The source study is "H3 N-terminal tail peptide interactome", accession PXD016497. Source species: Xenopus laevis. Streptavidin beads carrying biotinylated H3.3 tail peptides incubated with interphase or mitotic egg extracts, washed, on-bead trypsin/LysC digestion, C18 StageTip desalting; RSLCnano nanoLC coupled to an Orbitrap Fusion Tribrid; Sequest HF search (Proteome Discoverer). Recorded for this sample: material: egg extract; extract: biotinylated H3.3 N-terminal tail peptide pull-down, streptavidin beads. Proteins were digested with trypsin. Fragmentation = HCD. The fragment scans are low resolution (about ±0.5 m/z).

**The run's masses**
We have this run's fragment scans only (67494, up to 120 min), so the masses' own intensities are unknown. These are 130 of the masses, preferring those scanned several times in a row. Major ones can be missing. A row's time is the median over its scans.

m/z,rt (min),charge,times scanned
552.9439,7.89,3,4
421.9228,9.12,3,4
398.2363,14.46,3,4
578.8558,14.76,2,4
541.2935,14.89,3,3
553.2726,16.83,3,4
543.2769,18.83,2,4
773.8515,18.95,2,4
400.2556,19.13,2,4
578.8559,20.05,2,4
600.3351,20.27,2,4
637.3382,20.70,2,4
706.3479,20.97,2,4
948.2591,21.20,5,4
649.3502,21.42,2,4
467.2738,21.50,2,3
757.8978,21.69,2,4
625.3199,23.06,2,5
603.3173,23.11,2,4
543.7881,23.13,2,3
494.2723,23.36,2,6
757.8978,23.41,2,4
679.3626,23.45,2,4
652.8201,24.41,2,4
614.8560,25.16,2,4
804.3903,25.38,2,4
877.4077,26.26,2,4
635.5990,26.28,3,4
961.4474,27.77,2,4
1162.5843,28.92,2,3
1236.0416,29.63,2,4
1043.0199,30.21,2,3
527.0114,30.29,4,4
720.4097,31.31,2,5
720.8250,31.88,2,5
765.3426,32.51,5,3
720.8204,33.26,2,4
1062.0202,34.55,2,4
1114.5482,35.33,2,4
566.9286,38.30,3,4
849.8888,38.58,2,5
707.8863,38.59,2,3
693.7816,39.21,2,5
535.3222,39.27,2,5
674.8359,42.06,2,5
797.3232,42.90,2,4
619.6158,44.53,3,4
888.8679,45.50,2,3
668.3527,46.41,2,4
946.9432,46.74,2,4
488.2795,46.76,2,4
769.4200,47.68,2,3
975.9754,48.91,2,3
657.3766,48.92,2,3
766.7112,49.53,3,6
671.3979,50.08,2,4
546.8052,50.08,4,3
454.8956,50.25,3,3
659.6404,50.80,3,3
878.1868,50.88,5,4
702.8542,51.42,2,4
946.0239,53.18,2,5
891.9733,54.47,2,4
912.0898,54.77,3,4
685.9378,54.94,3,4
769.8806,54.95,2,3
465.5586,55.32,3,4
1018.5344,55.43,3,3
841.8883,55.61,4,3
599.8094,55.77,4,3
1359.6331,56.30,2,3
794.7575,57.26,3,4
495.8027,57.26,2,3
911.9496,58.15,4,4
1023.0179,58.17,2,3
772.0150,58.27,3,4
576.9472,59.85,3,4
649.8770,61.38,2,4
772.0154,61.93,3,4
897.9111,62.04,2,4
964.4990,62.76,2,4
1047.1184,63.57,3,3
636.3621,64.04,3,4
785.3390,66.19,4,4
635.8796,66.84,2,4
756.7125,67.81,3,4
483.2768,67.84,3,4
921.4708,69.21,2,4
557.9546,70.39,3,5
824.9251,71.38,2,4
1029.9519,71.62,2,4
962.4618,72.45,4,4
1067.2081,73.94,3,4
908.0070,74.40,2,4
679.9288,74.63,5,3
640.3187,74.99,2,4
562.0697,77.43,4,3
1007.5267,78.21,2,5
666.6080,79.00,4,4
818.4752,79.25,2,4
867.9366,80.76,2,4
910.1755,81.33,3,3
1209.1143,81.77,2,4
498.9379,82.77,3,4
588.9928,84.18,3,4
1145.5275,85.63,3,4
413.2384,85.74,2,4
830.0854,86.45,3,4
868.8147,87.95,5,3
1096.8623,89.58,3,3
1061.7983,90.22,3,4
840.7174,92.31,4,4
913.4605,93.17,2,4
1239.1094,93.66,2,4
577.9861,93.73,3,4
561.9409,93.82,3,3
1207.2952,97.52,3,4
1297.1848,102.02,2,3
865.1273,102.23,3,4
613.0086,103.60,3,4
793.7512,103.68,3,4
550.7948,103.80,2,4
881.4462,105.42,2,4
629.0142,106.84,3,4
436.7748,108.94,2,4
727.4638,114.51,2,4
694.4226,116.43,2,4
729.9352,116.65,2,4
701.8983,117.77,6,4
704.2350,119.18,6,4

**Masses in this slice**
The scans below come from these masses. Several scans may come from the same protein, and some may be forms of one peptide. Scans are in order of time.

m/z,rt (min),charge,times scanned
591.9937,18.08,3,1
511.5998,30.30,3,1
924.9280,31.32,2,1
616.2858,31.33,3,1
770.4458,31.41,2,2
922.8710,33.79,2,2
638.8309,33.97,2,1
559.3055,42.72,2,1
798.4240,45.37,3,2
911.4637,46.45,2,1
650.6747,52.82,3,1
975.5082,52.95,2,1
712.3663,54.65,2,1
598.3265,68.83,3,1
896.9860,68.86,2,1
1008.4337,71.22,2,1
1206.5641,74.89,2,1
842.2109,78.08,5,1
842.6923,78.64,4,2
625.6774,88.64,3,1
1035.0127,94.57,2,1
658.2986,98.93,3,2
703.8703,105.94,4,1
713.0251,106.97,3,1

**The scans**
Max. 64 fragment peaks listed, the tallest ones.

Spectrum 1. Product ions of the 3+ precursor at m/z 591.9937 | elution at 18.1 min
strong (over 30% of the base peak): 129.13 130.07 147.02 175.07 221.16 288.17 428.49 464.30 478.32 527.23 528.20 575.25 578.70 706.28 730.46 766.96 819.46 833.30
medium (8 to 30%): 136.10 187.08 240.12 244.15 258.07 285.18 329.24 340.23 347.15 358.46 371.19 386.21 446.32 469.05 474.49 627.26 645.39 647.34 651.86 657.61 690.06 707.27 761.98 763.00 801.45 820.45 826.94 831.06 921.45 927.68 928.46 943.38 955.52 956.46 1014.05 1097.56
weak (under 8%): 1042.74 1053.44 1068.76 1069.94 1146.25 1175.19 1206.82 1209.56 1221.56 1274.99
Annotation: 175.07 -> y1, 288.17 -> y5 2+, 329.24 -> y3-H2O, 347.15 -> y3, 428.49 -> b8 2+, 446.32 -> y4, 478.32 -> b9 2+, 575.25 -> y5, 706.28 -> y6, 707.27 -> y6 M+1, 766.96 -> y14 2+, 801.45 -> y7-H2O, 819.46 -> y7, 820.45 -> y7 M+1, 831.06 -> y15 2+, 955.52 -> b9, 956.46 -> b9 M+1, 1068.76 -> b10
Assignment: LKGRDQGTVIMEVTAR (confidence 0.99)
Source protein: Vitellogenin-A2 (P18709)

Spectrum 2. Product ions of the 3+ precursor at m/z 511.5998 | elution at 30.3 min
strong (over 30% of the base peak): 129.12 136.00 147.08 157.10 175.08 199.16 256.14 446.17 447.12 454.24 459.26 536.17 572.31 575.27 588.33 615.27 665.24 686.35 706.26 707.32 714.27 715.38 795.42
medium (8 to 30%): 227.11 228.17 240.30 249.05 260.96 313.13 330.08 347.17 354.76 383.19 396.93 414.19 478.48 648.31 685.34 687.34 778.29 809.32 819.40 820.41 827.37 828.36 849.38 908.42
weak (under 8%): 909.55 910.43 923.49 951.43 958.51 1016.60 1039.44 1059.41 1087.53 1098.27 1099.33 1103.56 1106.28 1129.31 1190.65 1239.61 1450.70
Compared with scan 1, this peptide measures about 241.18 Da lighter. Recurring here: that scan's y1, y3, y4, y5, y6 and y7. Shifted by that mass: scan 1's b9 to 714.27 (b7 here), b10 to 827.37 (b8 here).
Annotation: 157.10 -> y1-H2O, 175.08 -> y1, 228.17 -> y2-H2O, 330.08 -> y3-NH3, 347.17 -> y3, 414.19 -> b8 2+, 446.17 -> y4, 575.27 -> y5, 615.27 -> b6, 706.26 -> y6, 707.32 -> y6 M+1, 714.27 -> b7, 809.32 -> b8-H2O, 819.40 -> y7, 820.41 -> y7 M+1, 827.37 -> b8, 828.36 -> b8 M+1, 958.51 -> b9, 1087.53 -> b10
Assignment: GRDQGTVIMEVTAR (confidence 0.99)
Source protein: Vitellogenin-A2 (P18709)

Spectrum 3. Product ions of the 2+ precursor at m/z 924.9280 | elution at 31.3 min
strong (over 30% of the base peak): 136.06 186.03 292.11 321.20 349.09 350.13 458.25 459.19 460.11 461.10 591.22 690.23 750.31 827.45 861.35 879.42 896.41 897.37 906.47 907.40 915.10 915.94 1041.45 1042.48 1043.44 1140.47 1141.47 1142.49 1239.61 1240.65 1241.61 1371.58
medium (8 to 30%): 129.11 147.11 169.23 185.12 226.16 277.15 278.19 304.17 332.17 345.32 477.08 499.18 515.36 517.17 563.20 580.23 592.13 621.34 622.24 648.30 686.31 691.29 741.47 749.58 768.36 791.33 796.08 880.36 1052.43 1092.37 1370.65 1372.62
Annotation: 129.11 -> y1-H2O, 136.06 -> Imm-Y, 147.11 -> y1, 186.03 -> b2, 304.17 -> y3-NH3, 321.20 -> y3, 332.17 -> b3-NH3, 349.09 -> b3, 458.25 -> y4, 460.11 -> b4-NH3, 477.08 -> b4, 580.23 -> a5, 591.22 -> b5-NH3, 621.34 -> y5, 686.31 -> y11 2+, 690.23 -> b6-NH3, 691.29 -> b6-NH3 M+1, 750.31 -> y6, 915.10 -> prec-H2O 2+, 1041.45 -> y8, 1140.47 -> y9, 1239.61 -> y10, 1370.65 -> y11, 1371.58 -> b11-H2O
Assignment: QGYQMVVYQEYHSSK selected as M+2 (confidence 0.95)
Source protein: Vitellogenin-A2 (P18709)

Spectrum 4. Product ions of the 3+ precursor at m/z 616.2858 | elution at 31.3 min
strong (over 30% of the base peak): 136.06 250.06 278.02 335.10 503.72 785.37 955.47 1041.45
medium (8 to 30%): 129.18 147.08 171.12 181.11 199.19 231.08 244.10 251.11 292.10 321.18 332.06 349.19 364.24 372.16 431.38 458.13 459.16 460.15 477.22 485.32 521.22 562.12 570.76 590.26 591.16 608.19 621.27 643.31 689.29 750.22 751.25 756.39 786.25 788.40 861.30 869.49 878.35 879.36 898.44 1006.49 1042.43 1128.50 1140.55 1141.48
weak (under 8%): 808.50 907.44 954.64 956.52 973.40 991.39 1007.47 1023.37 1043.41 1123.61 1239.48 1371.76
Annotation: 136.06 -> Imm-Y, 147.08 -> y1, 321.18 -> y3, 332.06 -> b3-NH3, 349.19 -> b3, 458.13 -> y4, 460.15 -> b4-NH3, 477.22 -> b4, 485.32 -> b8 2+, 521.22 -> y8 2+, 570.76 -> y9 2+, 590.26 -> b5-H2O, 591.16 -> b5-H2O M+1, 608.19 -> b5, 621.27 -> y5, 689.29 -> b6-H2O, 750.22 -> y6, 751.25 -> y6 M+1, 788.40 -> b7-H2O, 861.30 -> y7-NH3, 878.35 -> y7, 879.36 -> y7 M+1, 1023.37 -> y8-H2O, 1041.45 -> y8, 1042.43 -> y8 M+1, 1123.61 -> y9-NH3, 1140.55 -> y9, 1141.48 -> y9 M+1, 1239.48 -> y10, 1371.76 -> b11-H2O
Assignment: QGYQMVVYQEYHSSK (confidence 0.99)
Source protein: Vitellogenin-A2 (P18709)

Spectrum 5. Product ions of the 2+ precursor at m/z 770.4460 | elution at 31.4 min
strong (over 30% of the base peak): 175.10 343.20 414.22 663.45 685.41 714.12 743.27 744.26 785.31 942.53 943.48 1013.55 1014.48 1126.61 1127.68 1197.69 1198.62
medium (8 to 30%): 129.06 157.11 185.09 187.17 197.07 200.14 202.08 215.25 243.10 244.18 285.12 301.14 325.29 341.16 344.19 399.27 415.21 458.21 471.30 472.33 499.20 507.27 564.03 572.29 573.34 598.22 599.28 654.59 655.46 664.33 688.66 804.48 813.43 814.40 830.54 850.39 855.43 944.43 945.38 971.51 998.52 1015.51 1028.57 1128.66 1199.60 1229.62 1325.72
Annotation: 157.11 -> y1-H2O, 175.10 -> y1, 187.17 -> a2, 197.07 -> b2-H2O, 215.25 -> b2, 325.29 -> b3-H2O or y3-H2O, 343.20 -> y3 or b3, 414.22 -> b4, 415.21 -> b4 M+1, 471.30 -> y4, 507.27 -> y9 2+, 564.03 -> y10 2+, 572.29 -> y5, 573.34 -> y5 M+1, 598.22 -> b6, 599.28 -> y11 2+ or b11 2+, 663.45 -> y12 2+, 685.41 -> y6, 714.12 -> y13 2+, 813.43 -> y7, 855.43 -> b8, 942.53 -> y8, 1013.55 -> y9, 1014.48 -> y9 M+1, 1126.61 -> y10, 1127.68 -> y10 M+1, 1197.69 -> y11, 1325.72 -> y12
Assignment: LTQALAEQLTKPAR (confidence 0.99)
Source protein: Vitellogenin-A2 (P18709)

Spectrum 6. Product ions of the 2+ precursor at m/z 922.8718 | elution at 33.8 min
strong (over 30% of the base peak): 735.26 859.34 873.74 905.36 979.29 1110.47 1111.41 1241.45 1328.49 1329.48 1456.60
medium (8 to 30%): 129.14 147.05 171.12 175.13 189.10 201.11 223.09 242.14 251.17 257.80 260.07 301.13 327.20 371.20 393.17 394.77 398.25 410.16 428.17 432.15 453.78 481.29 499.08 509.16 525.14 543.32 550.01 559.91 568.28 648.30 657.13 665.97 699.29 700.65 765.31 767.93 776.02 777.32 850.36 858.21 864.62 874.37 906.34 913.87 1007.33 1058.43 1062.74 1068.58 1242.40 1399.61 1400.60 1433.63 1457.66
Annotation: 129.14 -> y1-H2O, 147.05 -> y1, 171.12 -> b2-H2O, 189.10 -> b2, 242.14 -> b3-H2O, 260.07 -> b3, 301.13 -> y3, 371.20 -> b4-H2O, 428.17 -> b5-H2O, 432.15 -> y4, 543.32 -> y5-H2O, 648.30 -> y6, 735.26 -> y7 or b8, 850.36 -> y8, 913.87 -> prec-H2O 2+, 979.29 -> y9, 1110.47 -> y10, 1111.41 -> y10 M+1, 1241.45 -> y11, 1242.40 -> y11 M+1, 1328.49 -> y12, 1329.48 -> y12 M+1, 1399.61 -> y13, 1400.60 -> y13 M+1, 1456.60 -> y14, 1457.66 -> y14 M+1
Assignment: TSAEGASMMEDSSEMGPK (confidence 0.99)
Source protein: Vitellogenin-A2 (P18709)

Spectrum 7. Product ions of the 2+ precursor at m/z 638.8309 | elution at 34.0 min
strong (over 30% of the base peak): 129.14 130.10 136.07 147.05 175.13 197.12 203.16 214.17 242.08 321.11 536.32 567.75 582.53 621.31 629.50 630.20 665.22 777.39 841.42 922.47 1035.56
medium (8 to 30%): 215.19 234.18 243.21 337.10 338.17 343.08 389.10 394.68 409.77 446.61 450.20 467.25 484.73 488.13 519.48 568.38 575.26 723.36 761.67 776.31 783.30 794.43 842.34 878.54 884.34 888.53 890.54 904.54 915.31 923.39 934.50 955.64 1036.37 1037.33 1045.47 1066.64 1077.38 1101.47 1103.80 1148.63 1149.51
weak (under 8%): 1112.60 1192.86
Annotation: 129.14 -> y1-H2O, 147.05 -> y1, 214.17 -> a2, 242.08 -> b2, 337.10 -> b3-H2O, 338.17 -> b3-NH3, 389.10 -> y3, 467.25 -> b4-NH3, 536.32 -> y4, 629.50 -> prec-H2O 2+, 665.22 -> y5, 723.36 -> b6-H2O, 776.31 -> y6-NH3, 888.53 -> b7, 922.47 -> y7, 923.39 -> y7 M+1, 1035.56 -> y8, 1036.37 -> y8 M+1, 1112.60 -> b9-H2O, 1148.63 -> y9
Assignment: QLLEQEFNQK (confidence 0.99)
Source protein: Rab GTPase-binding effector protein 1 (rabep1.L, A0A8J0UEB8)

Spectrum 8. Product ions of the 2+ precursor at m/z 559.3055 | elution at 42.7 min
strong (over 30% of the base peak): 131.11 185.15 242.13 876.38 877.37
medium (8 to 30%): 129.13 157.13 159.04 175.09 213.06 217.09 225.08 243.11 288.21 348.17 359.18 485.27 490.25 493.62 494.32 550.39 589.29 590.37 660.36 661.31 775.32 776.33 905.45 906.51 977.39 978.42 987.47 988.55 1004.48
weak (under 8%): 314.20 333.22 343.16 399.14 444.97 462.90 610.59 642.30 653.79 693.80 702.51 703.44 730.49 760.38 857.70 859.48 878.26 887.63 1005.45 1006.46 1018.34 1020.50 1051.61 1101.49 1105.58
Annotation: 157.13 -> y1-H2O, 175.09 -> y1, 225.08 -> b2-NH3, 242.13 -> b2, 288.21 -> y2, 343.16 -> b3, 359.18 -> y3, 490.25 -> y4, 550.39 -> prec-H2O 2+, 589.29 -> y5, 590.37 -> y5 M+1, 642.30 -> y6-H2O, 660.36 -> y6, 661.31 -> y6 M+1, 775.32 -> y7, 776.33 -> y7 M+1, 859.48 -> y8-NH3, 876.38 -> y8, 877.37 -> y8 M+1, 987.47 -> y9-NH3, 1004.48 -> y9, 1005.45 -> y9 M+1
Assignment: IQTDAVMALR (confidence 0.50); else LQTDAVMALR (confidence 0.50)
The sequence fits with Ile and with Leu.
Source protein: Vitellogenin-A2 (P18709)

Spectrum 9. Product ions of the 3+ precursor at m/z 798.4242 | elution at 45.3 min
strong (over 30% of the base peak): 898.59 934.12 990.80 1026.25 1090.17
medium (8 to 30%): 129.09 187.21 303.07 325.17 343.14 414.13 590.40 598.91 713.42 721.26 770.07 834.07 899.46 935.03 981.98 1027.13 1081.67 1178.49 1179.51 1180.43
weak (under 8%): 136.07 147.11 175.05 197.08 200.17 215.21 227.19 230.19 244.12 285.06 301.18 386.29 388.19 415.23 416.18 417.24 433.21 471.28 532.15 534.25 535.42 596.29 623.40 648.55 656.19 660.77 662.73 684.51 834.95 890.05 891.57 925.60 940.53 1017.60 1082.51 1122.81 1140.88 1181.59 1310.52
Against scan 5, this peptide measures about 853.37 Da heavier. Shared peaks include that scan's b4 and y1. Shifted by that mass, divided by the ion's charge: that scan's y9 2+ to 934.12 (y16 2+ here), y10 2+ to 990.80 (y17 2+ here), y12 2+ to 1090.17 (y19 2+ here), y13 2+ to 1140.88 (y20 2+ here).
Annotation: 136.07 -> Imm-Y, 175.05 -> y1, 187.21 -> a2, 197.08 -> b2-H2O, 325.17 -> b3-H2O, 343.14 -> b3, 386.29 -> a4, 414.13 -> b4, 416.18 -> y4-NH3, 433.21 -> y4, 596.29 -> y5, 598.91 -> y10 2+, 713.42 -> y12 2+, 770.07 -> y13 2+, 834.07 -> y14 2+, 898.59 -> y15 2+, 934.12 -> y16 2+, 940.53 -> a9, 981.98 -> y17-NH3 2+ or y17-H2O 2+, 990.80 -> y17 2+, 1026.25 -> y18 2+, 1090.17 -> y19 2+, 1140.88 -> y20 2+, 1178.49 -> y10-H2O, 1179.51 -> y10-NH3 or b11-H2O
Assignment: LTQALAEQLTKPARFEYSNGR (confidence 0.99)
Source protein: Vitellogenin-A2 (P18709)

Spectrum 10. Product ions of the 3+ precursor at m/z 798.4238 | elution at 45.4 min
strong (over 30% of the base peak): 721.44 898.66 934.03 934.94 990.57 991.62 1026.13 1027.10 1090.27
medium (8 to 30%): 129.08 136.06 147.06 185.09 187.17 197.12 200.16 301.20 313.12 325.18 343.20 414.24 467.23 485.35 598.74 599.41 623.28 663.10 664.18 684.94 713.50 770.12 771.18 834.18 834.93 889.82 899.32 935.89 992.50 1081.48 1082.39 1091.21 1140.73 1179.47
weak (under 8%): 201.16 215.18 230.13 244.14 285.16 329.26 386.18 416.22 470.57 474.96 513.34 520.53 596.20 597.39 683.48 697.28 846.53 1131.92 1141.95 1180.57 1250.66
Same precursor as scan 9 and at about the same time. The peaks in common include scan 9's y13 2+, y14 2+, y15 2+, y16 2+, y17 2+, y18 2+, y19 2+ and y20 2+.
Annotation: 136.06 -> Imm-Y, 187.17 -> a2, 197.12 -> b2-H2O, 215.18 -> b2, 325.18 -> b3-H2O, 329.26 -> y3-NH3, 343.20 -> b3, 386.18 -> a4, 414.24 -> b4, 416.22 -> y4-NH3, 596.20 -> y5, 598.74 -> y10 2+, 623.28 -> y16 3+, 663.10 -> y11 2+, 713.50 -> y12 2+, 770.12 -> y13 2+, 834.18 -> y14 2+, 834.93 -> b15 2+, 898.66 -> y15 2+, 899.32 -> b16 2+, 934.03 -> y16 2+, 990.57 -> y17 2+, 1026.13 -> y18 2+, 1090.27 -> y19 2+, 1140.73 -> y20 2+
Assignment: LTQALAEQLTKPARFEYSNGR (confidence 0.99)
Source protein: Vitellogenin-A2 (P18709)

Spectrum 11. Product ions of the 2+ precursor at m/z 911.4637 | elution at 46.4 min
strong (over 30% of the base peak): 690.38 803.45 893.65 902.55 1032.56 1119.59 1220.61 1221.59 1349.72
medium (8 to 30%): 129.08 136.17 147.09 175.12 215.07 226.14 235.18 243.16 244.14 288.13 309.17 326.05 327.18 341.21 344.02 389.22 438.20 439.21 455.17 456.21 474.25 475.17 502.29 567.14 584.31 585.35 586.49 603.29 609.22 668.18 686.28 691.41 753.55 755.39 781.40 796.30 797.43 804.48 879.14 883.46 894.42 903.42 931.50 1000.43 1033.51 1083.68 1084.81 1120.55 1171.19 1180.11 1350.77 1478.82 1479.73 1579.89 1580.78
Annotation: 175.12 -> y1, 215.07 -> a2, 226.14 -> b2-NH3, 243.16 -> b2, 288.13 -> y2, 326.05 -> b3-H2O, 327.18 -> b3-NH3, 344.02 -> b3, 389.22 -> y3, 455.17 -> b4-H2O, 456.21 -> b4-NH3, 502.29 -> y4, 584.31 -> b5-H2O, 603.29 -> y5, 686.28 -> b6-NH3, 690.38 -> y6, 691.41 -> y6 M+1, 803.45 -> y7, 804.48 -> y7 M+1, 902.55 -> prec-H2O 2+, 931.50 -> y8, 1032.56 -> y9, 1033.51 -> y9 M+1, 1119.59 -> y10, 1120.55 -> y10 M+1, 1220.61 -> y11, 1221.59 -> y11 M+1, 1349.72 -> y12, 1350.77 -> y12 M+1, 1478.82 -> y13, 1479.73 -> y13 M+1, 1579.89 -> y14, 1580.78 -> y14 M+1
Assignment: QNTEETSTQISTLTLR (confidence 0.99)
Source protein: Rab GTPase-binding effector protein 1 (rabep1.L, A0A8J0UEB8)

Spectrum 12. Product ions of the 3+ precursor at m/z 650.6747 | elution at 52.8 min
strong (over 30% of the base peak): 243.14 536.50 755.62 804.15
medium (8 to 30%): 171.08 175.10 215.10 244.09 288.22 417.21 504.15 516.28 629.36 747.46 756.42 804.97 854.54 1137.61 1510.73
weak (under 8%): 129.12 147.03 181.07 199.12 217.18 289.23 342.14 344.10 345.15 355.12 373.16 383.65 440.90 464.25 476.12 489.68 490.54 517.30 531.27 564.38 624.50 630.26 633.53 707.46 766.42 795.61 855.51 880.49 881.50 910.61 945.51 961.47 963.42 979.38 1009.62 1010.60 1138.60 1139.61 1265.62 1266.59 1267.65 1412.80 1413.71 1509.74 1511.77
Annotation: 175.10 -> y1, 215.10 -> a2, 243.14 -> b2, 288.22 -> y2, 344.10 -> b3, 417.21 -> y3, 440.90 -> y7 2+, 504.15 -> y12 3+, 516.28 -> y4, 536.50 -> y13 3+, 629.36 -> y5, 633.53 -> y10 2+, 755.62 -> y12 2+, 766.42 -> y6, 804.15 -> y13 2+, 854.54 -> y14 2+, 880.49 -> y7, 881.50 -> y7 M+1, 1009.62 -> y8, 1010.60 -> y8 M+1, 1137.61 -> y9, 1138.60 -> y9 M+1, 1265.62 -> y10, 1266.59 -> y10 M+1, 1412.80 -> y11, 1509.74 -> y12
Assignment: IETPPFQQENHLVEIR (confidence 0.99)
Source protein: Vitellogenin-A2 (P18709)

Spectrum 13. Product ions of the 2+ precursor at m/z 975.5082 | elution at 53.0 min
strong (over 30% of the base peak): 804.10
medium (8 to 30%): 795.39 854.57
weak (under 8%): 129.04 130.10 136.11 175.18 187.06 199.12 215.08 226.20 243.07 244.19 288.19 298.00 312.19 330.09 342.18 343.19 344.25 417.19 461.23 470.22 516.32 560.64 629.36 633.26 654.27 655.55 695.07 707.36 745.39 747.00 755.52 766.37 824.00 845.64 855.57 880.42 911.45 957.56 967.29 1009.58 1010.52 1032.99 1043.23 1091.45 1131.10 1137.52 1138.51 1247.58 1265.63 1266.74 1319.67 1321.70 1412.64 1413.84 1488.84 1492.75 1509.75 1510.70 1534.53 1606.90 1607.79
Same neutral mass as scan 12, in a different charge state and at about the same time. The peaks in common include that scan's y8, y9, y10, y11, y12, y12 2+, y13 2+ and y14 2+.
Annotation: 175.18 -> y1, 243.07 -> b2, 288.19 -> y2, 344.25 -> b3, 417.19 -> y3, 516.32 -> y4, 629.36 -> y5, 755.52 -> y12 2+, 766.37 -> y6, 795.39 -> b7-H2O, 804.10 -> y13 2+, 845.64 -> y14-H2O 2+, 854.57 -> y14 2+, 880.42 -> y7, 1009.58 -> y8, 1010.52 -> y8 M+1, 1137.52 -> y9, 1138.51 -> y9 M+1, 1265.63 -> y10, 1266.74 -> y10 M+1, 1412.64 -> y11, 1413.84 -> y11 M+1, 1509.75 -> y12, 1510.70 -> y12 M+1, 1606.90 -> y13, 1607.79 -> y13 M+1
Assignment: IETPPFQQENHLVEIR (confidence 0.99)
Source protein: Vitellogenin-A2 (P18709)

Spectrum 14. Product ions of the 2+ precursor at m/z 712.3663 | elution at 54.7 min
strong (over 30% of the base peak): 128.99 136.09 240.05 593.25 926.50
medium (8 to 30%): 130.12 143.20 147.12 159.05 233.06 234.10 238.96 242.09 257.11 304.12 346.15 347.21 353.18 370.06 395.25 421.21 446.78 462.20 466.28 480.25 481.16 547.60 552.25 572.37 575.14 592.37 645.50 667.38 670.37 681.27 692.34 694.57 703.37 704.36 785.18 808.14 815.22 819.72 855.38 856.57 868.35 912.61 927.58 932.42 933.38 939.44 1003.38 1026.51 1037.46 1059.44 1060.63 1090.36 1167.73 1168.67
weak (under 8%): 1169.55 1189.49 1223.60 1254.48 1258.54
Annotation: 128.99 -> y1-H2O, 136.09 -> Imm-Y, 147.12 -> y1, 234.10 -> y2, 240.05 -> b2-NH3, 257.11 -> b2, 347.21 -> y3, 353.18 -> b3-NH3, 370.06 -> b3, 462.20 -> y4, 480.25 -> b4-H2O, 552.25 -> b5-NH3, 593.25 -> y5, 692.34 -> y6, 703.37 -> prec-H2O 2+, 855.38 -> y7, 856.57 -> y7 M+1, 926.50 -> y8, 927.58 -> y8 M+1, 1037.46 -> y9-NH3, 1059.44 -> b9-H2O, 1167.73 -> y10, 1168.67 -> y10 M+1
Assignment: QQIQAYVMDISK (confidence 0.99)
Source protein: Vitellogenin-A2 (P18709)

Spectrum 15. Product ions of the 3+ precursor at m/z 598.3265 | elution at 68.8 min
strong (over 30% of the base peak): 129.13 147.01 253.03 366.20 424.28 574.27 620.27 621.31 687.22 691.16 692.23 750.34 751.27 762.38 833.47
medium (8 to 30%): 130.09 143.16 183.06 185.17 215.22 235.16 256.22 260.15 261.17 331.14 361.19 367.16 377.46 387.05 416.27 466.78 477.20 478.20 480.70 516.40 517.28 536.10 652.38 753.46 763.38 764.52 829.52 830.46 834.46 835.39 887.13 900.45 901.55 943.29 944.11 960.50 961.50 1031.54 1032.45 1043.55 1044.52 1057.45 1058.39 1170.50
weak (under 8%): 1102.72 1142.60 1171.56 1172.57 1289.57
Annotation: 129.13 -> y1-H2O, 147.01 -> y1 or a2, 260.15 -> y2, 331.14 -> y3, 424.28 -> b8 2+, 480.70 -> b9 2+, 516.40 -> b10 2+, 517.28 -> y5, 620.27 -> y6, 691.16 -> y7, 692.23 -> y7 M+1, 750.34 -> b7, 762.38 -> y8, 763.38 -> y8 M+1, 833.47 -> y9, 834.46 -> y9 M+1, 960.50 -> b9, 1031.54 -> b10, 1032.45 -> b10 M+1, 1043.55 -> y11, 1102.72 -> b11, 1172.57 -> y12
Assignment: SSVPHLEPLAAACSVALK (confidence 0.99)
Source protein: Vitellogenin-A2 (P18709)

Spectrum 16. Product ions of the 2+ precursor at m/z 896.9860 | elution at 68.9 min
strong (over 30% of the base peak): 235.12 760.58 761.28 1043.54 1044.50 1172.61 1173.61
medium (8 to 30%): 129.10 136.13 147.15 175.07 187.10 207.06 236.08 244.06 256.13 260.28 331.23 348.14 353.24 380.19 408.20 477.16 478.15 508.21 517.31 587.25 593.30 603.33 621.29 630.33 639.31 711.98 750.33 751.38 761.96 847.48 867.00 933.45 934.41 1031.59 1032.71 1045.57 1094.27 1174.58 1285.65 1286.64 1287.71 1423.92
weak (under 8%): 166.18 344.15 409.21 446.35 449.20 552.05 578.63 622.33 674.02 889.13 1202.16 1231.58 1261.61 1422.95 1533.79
The same neutral mass as scan 15, in a different charge state and at about the same time. Shared peaks include scan 15's b7, b10, y2, y3, y5, y11 and y12.
Annotation: 129.10 -> y1-H2O, 147.15 -> y1, 175.07 -> b2, 256.13 -> b3-H2O, 260.28 -> y2, 331.23 -> y3, 353.24 -> b4-H2O, 408.20 -> y9-H2O 2+, 508.21 -> b5, 517.31 -> y5, 552.05 -> b11 2+, 587.25 -> b12 2+ or y12 2+, 593.30 -> a6, 603.33 -> b6-H2O, 621.29 -> b6, 622.33 -> b6 M+1, 711.98 -> y14 2+, 750.33 -> b7, 760.58 -> y15 2+, 847.48 -> b8, 1031.59 -> b10, 1043.54 -> y11, 1172.61 -> y12, 1285.65 -> y13, 1286.64 -> y13 M+1, 1533.79 -> b16
Assignment: SSVPHLEPLAAACSVALK (confidence 0.99)
Source protein: Vitellogenin-A2 (P18709)

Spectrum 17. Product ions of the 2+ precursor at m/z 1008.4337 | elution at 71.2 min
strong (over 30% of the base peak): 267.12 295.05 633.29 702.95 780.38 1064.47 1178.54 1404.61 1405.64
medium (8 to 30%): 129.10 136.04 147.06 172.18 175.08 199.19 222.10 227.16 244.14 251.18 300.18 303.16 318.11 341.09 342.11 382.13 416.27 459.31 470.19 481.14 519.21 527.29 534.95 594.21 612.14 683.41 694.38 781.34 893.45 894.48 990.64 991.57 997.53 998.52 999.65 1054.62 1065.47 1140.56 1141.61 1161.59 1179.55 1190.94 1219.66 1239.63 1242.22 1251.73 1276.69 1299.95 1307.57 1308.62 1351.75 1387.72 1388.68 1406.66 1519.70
Annotation: 136.04 -> Imm-Y, 175.08 -> y1, 267.12 -> a2, 295.05 -> b2, 303.16 -> y2, 382.13 -> b3, 416.27 -> y3, 519.21 -> y4, 594.21 -> b5-H2O, 612.14 -> b5, 633.29 -> y5, 702.95 -> y12 2+, 780.38 -> y6, 781.34 -> y6 M+1, 893.45 -> y7, 894.48 -> y7 M+1, 999.65 -> prec-H2O 2+, 1064.47 -> y9, 1065.47 -> y9 M+1, 1178.54 -> y10, 1179.55 -> y10 M+1, 1307.57 -> y11, 1308.62 -> y11 M+1, 1404.61 -> y12, 1405.64 -> y12 M+1, 1519.70 -> y13
Assignment: MYSDDPENGNIFNCIQR (confidence 0.99)
Source protein: Glutathione S-transferase 3, mitochondrial (mgst3.S, Q6DJQ1)

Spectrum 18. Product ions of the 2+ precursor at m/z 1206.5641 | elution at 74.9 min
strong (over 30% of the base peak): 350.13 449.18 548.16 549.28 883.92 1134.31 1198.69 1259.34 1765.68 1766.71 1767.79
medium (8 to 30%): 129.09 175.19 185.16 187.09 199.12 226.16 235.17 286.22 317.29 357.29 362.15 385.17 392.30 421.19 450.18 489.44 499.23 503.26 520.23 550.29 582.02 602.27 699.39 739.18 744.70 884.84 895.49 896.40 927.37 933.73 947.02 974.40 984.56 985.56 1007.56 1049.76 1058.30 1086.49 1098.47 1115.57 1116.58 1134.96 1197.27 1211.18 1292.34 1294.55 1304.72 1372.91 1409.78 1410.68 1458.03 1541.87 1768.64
Annotation: 175.19 -> y1, 199.12 -> b2, 286.22 -> y2-NH3, 357.29 -> a4, 385.17 -> b4, 449.18 -> y3-NH3, 450.18 -> y3-NH3 M+1, 520.23 -> a5, 548.16 -> b5, 927.37 -> y7, 984.56 -> y8, 985.56 -> y8 M+1, 1098.47 -> y9-NH3 or y19-H2O 2+, 1115.57 -> y9, 1409.78 -> y11, 1765.68 -> y15
Assignment: VVGEYVPGAMYMMGFQGEYKR (confidence 0.99)
Source protein: Vitellogenin-A2 (P18709)

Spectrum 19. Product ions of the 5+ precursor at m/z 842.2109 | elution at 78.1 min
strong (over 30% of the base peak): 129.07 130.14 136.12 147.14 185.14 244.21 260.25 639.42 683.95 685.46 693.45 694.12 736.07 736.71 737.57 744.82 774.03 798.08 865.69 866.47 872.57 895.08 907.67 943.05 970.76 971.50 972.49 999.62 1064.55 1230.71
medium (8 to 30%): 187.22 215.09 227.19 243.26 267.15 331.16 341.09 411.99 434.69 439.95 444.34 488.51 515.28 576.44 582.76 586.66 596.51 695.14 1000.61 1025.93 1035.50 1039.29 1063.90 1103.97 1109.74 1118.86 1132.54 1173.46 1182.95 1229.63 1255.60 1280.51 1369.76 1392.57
Annotation: 129.07 -> y1-H2O, 136.12 -> Imm-Y, 147.14 -> y1, 243.26 -> y2-NH3, 260.25 -> y2, 331.16 -> y3, 444.34 -> y4, 515.28 -> y5, 736.71 -> y13 2+, 865.69 -> b23 3+, 872.57 -> y8, 907.67 -> y17 2+, 943.05 -> y18 2+, 999.62 -> y19 2+, 1035.50 -> y9, 1039.29 -> b9-H2O, 1064.55 -> y20 2+, 1132.54 -> y21 2+, 1229.63 -> y11, 1255.60 -> b34 3+ or a11, 1392.57 -> a12
Assignment: R(cit)YCDQLSSCPEHALEPLHELAAEAANKGHYEDIALALK (confidence 0.55); else RYCDQ(deam)LSSCPEHALEPLHELAAEAANKGHYEDIALALK (confidence 0.05)
The site of the modification is ambiguous.
Source protein: Vitellogenin-A2 (P18709), if the peptide is right

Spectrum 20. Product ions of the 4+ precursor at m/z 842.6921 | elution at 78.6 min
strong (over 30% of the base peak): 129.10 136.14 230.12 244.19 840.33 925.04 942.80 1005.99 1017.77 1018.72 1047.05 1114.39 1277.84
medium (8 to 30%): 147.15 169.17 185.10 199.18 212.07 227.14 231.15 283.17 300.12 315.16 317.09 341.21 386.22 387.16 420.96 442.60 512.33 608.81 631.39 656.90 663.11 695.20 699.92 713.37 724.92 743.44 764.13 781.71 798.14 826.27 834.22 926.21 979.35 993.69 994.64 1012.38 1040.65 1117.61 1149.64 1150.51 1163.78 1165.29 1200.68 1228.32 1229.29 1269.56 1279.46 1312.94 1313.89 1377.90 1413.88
Annotation: 129.10 -> y1-H2O, 147.15 -> y1, 212.07 -> b2-H2O, 230.12 -> b2, 300.12 -> b3-NH3, 315.16 -> y3, 317.09 -> b3, 386.22 -> y4, 743.44 -> y19 3+, 925.04 -> y16 2+, 993.69 -> y17 2+, 1017.77 -> y27 3+, 1114.39 -> y19 2+, 1163.78 -> y20 2+, 1228.32 -> y21 2+, 1277.84 -> y22 2+
Assignment: TKSPEAQAVEVLQHLVQDTQQHIREDAPAK selected as M+1 (confidence 0.90)
Source protein: Vitellogenin-A2 (P18709)

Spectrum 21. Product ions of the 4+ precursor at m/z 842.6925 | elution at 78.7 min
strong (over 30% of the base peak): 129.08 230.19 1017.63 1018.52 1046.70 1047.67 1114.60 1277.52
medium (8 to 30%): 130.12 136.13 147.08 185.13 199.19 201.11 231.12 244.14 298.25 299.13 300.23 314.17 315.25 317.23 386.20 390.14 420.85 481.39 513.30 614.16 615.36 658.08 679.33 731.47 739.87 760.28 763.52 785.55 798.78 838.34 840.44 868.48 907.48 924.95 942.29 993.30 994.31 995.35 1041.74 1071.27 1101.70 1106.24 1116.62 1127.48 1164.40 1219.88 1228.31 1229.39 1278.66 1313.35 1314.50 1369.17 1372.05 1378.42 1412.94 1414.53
Annotation: 129.08 -> y1-H2O, 147.08 -> y1, 201.11 -> y2-NH3, 230.19 -> b2, 298.25 -> y3-NH3, 315.25 -> y3, 317.23 -> b3, 386.20 -> y4, 614.16 -> b6, 838.34 -> prec-H2O 4+, 868.48 -> y15 2+, 924.95 -> y16 2+, 1017.63 -> y27 3+, 1041.74 -> b10, 1046.70 -> y28 3+, 1228.31 -> y21 2+, 1277.52 -> y22 2+, 1313.35 -> y23 2+, 1369.17 -> b24 2+, 1412.94 -> y25 2+
Assignment: TKSPEAQAVEVLQHLVQDTQQHIREDAPAK selected as M+1 (confidence 0.99)
Source protein: Vitellogenin-A2 (P18709)

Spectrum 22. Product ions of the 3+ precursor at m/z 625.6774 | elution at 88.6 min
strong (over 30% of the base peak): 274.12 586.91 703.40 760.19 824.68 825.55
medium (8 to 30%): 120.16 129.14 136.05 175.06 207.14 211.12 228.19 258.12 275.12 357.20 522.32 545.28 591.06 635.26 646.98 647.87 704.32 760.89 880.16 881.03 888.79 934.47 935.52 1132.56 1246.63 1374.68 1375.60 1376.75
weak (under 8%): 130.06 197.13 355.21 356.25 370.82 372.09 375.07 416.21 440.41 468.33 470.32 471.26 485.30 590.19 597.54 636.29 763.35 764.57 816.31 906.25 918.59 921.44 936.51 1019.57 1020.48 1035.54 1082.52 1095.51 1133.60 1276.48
Annotation: 120.16 -> Imm-F, 175.06 -> y1, 211.12 -> b2-NH3, 228.19 -> b2, 274.12 -> y2, 357.20 -> b3, 470.32 -> b4, 545.28 -> y4, 586.91 -> y14-H2O 3+, 590.19 -> y9 2+, 646.98 -> y10 2+, 703.40 -> y11 2+, 760.19 -> y12 2+, 824.68 -> y13 2+, 888.79 -> y14 2+, 921.44 -> y7-NH3
Assignment: VQEILLQIFMDRDVR (confidence 0.98)
Source protein: Vitellogenin-A2 (P18709)

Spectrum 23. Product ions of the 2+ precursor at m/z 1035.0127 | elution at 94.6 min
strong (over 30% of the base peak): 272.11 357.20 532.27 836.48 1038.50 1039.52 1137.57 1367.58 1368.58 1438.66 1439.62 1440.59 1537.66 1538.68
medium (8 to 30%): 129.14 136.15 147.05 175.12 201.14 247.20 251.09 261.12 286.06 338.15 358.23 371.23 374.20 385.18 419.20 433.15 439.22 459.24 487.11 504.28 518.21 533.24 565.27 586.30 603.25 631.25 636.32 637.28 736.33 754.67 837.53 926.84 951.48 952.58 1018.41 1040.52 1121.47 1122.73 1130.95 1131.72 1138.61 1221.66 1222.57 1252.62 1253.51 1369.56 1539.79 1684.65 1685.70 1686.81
Annotation: 129.14 -> a2, 136.15 -> Imm-Y, 175.12 -> y1, 272.11 -> b3, 338.15 -> y2, 357.20 -> a4, 385.18 -> b4, 433.15 -> y3-H2O, 504.28 -> a5, 532.27 -> b5, 533.24 -> b5 M+1, 565.27 -> y4, 603.25 -> a6, 631.25 -> b6, 636.32 -> y5, 637.28 -> y5 M+1, 836.48 -> y7, 837.53 -> y7 M+1, 951.48 -> y8, 952.58 -> y8 M+1, 1038.50 -> y9, 1039.52 -> y9 M+1, 1137.57 -> y10, 1138.61 -> y10 M+1, 1252.62 -> y11, 1253.51 -> y11 M+1, 1367.58 -> y12, 1368.58 -> y12 M+1, 1438.66 -> y13, 1439.62 -> y13 M+1, 1537.66 -> y14, 1538.68 -> y14 M+1
Assignment: VGDIFVADDVSDTVANIYR (confidence 0.99)
Source protein: Vitellogenin-A2 (P18709)

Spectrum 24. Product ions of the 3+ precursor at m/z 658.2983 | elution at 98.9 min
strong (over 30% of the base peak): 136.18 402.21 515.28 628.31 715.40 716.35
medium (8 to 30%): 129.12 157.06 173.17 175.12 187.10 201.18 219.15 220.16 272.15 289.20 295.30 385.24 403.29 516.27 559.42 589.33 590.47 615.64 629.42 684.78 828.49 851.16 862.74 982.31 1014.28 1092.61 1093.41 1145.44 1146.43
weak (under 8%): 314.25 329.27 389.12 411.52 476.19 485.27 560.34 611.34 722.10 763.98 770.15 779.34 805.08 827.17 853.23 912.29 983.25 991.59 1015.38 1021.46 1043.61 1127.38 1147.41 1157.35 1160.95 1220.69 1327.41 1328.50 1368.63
Annotation: 129.12 -> a1, 157.06 -> y1-H2O or y2 2+, 175.12 -> y1, 272.15 -> b2, 295.30 -> y2-NH3, 559.42 -> b5, 560.34 -> b5 M+1, 715.40 -> b7, 716.35 -> b7 M+1, 1127.38 -> y9, 1220.69 -> b11
Assignment: RDPCSVGMDCRPICQHR (confidence 0.90)
Source protein: Uncharacterized protein (XELAEV_18038766mg, A0A974C677)

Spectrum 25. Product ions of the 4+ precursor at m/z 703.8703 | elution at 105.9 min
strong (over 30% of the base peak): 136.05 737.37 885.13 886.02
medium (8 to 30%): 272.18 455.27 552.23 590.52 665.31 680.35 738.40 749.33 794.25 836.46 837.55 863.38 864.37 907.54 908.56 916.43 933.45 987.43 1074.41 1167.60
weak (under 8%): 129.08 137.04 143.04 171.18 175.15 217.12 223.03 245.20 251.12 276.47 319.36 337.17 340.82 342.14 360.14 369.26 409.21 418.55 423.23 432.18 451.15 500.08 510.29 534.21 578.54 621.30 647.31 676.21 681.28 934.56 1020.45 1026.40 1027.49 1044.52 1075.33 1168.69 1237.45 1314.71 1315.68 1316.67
Annotation: 136.05 -> Imm-Y, 175.15 -> y1, 272.18 -> y2, 337.17 -> b3, 340.82 -> y6 2+, 369.26 -> y7 2+, 409.21 -> y3, 423.23 -> a4, 451.15 -> b4, 510.29 -> y4, 534.21 -> b5-H2O, 552.23 -> b5, 590.52 -> y16 3+, 647.31 -> b6-H2O, 665.31 -> b6, 680.35 -> y6, 737.37 -> y7, 738.40 -> y7 M+1, 794.25 -> b7, 836.46 -> y8, 837.55 -> y8 M+1, 863.38 -> b8-H2O, 885.13 -> y16 2+, 907.54 -> y9, 1020.45 -> y10, 1026.40 -> b9-H2O, 1044.52 -> b9, 1074.41 -> y19 2+, 1167.60 -> y11, 1168.69 -> y11 M+1, 1314.71 -> y12, 1315.68 -> y12 M+1
Assignment: AHQNTLESYPPFLFFLAVGGLTHPR (confidence 0.99)
Source protein: Glutathione S-transferase 3, mitochondrial (mgst3.S, Q6DJQ1)

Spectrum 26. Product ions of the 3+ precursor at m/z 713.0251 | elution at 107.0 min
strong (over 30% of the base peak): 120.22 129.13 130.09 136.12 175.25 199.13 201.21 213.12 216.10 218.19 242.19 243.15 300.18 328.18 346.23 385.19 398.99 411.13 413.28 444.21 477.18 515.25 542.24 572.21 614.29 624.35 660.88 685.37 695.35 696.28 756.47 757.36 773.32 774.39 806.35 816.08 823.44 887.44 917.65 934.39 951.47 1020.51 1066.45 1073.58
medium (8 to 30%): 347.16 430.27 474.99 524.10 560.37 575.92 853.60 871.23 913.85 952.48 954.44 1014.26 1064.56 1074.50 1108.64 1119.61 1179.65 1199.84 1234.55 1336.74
Annotation: 120.22 -> Imm-F, 129.13 -> y1-H2O, 216.10 -> b2, 218.19 -> y2, 328.18 -> y3-H2O, 346.23 -> y3, 477.18 -> y4, 542.24 -> b5-H2O, 560.37 -> b5, 624.35 -> y5, 695.35 -> y6, 696.28 -> y6 M+1, 757.36 -> b14 2+, 823.44 -> y7, 887.44 -> b8, 951.47 -> y8, 952.48 -> y8 M+1, 1064.56 -> y9, 1073.58 -> b10, 1074.50 -> b10 M+1, 1179.65 -> y10
Assignment: TNQSETLLADLQQAFMQAK (confidence 0.99)
Source protein: Rab GTPase-binding effector protein 1 (rabep1.L, A0A8J0UEB8)

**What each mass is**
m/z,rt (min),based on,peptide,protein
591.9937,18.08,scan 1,LKGRDQGTVIMEVTAR,Vitellogenin-A2 (P18709)
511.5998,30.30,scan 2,GRDQGTVIMEVTAR,Vitellogenin-A2 (P18709)
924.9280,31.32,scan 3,QGYQMVVYQEYHSSK selected as M+2,Vitellogenin-A2 (P18709)
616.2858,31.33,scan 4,QGYQMVVYQEYHSSK,Vitellogenin-A2 (P18709)
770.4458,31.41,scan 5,LTQALAEQLTKPAR,Vitellogenin-A2 (P18709)
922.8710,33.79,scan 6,TSAEGASMMEDSSEMGPK,Vitellogenin-A2 (P18709)
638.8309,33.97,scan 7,QLLEQEFNQK,rabep1.L
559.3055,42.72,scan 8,IQTDAVMALR (I or L uncertain),Vitellogenin-A2 (P18709)
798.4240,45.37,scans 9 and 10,LTQALAEQLTKPARFEYSNGR,Vitellogenin-A2 (P18709)
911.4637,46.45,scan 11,QNTEETSTQISTLTLR,rabep1.L
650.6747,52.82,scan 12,IETPPFQQENHLVEIR,Vitellogenin-A2 (P18709)
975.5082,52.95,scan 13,IETPPFQQENHLVEIR,Vitellogenin-A2 (P18709)
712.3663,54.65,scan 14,QQIQAYVMDISK,Vitellogenin-A2 (P18709)
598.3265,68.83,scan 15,SSVPHLEPLAAACSVALK,Vitellogenin-A2 (P18709)
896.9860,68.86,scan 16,SSVPHLEPLAAACSVALK,Vitellogenin-A2 (P18709)
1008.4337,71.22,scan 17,MYSDDPENGNIFNCIQR,mgst3.S
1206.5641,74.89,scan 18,VVGEYVPGAMYMMGFQGEYKR,Vitellogenin-A2 (P18709)
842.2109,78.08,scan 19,R(cit)YCDQLSSCPEHALEPLHELAAEAANKGHYEDIALALK (uncertain),"Vitellogenin-A2 (P18709), if the peptide is right"
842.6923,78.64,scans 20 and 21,TKSPEAQAVEVLQHLVQDTQQHIREDAPAK selected as M+1,Vitellogenin-A2 (P18709)
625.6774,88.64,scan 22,VQEILLQIFMDRDVR,Vitellogenin-A2 (P18709)
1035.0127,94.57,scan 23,VGDIFVADDVSDTVANIYR,Vitellogenin-A2 (P18709)
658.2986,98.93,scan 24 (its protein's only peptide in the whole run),RDPCSVGMDCRPICQHR,Uncharacterized protein (A0A974C677) (rests on one peptide)
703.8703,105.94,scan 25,AHQNTLESYPPFLFFLAVGGLTHPR,mgst3.S
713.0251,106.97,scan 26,TNQSETLLADLQQAFMQAK,rabep1.L

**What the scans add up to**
- Scans 1, 2, 3, 4, 5, 6, 8, 9, 10, 12, 13, 14, 15, 16, 18, 20, 21, 22 and 23: 14 peptides of Vitellogenin-A2 (P18709). These scans cover residues 95-134, 224-239, 303-332, 514-523, 533-547, 599-616, 897-912, 953-970, 1352-1378 and 1444-1464 of its 1807 residues. Scan 19 may belong here too.
- Scans 7, 11 and 26: 3 peptides of Rab GTPase-binding effector protein 1 (rabep1.L, A0A8J0UEB8). These scans cover residues 33-42 and 578-612 of its 857 residues.
- Scans 17 and 25: 2 peptides of Glutathione S-transferase 3, mitochondrial (mgst3.S, Q6DJQ1). These scans cover residues 43-84 of its 147 residues.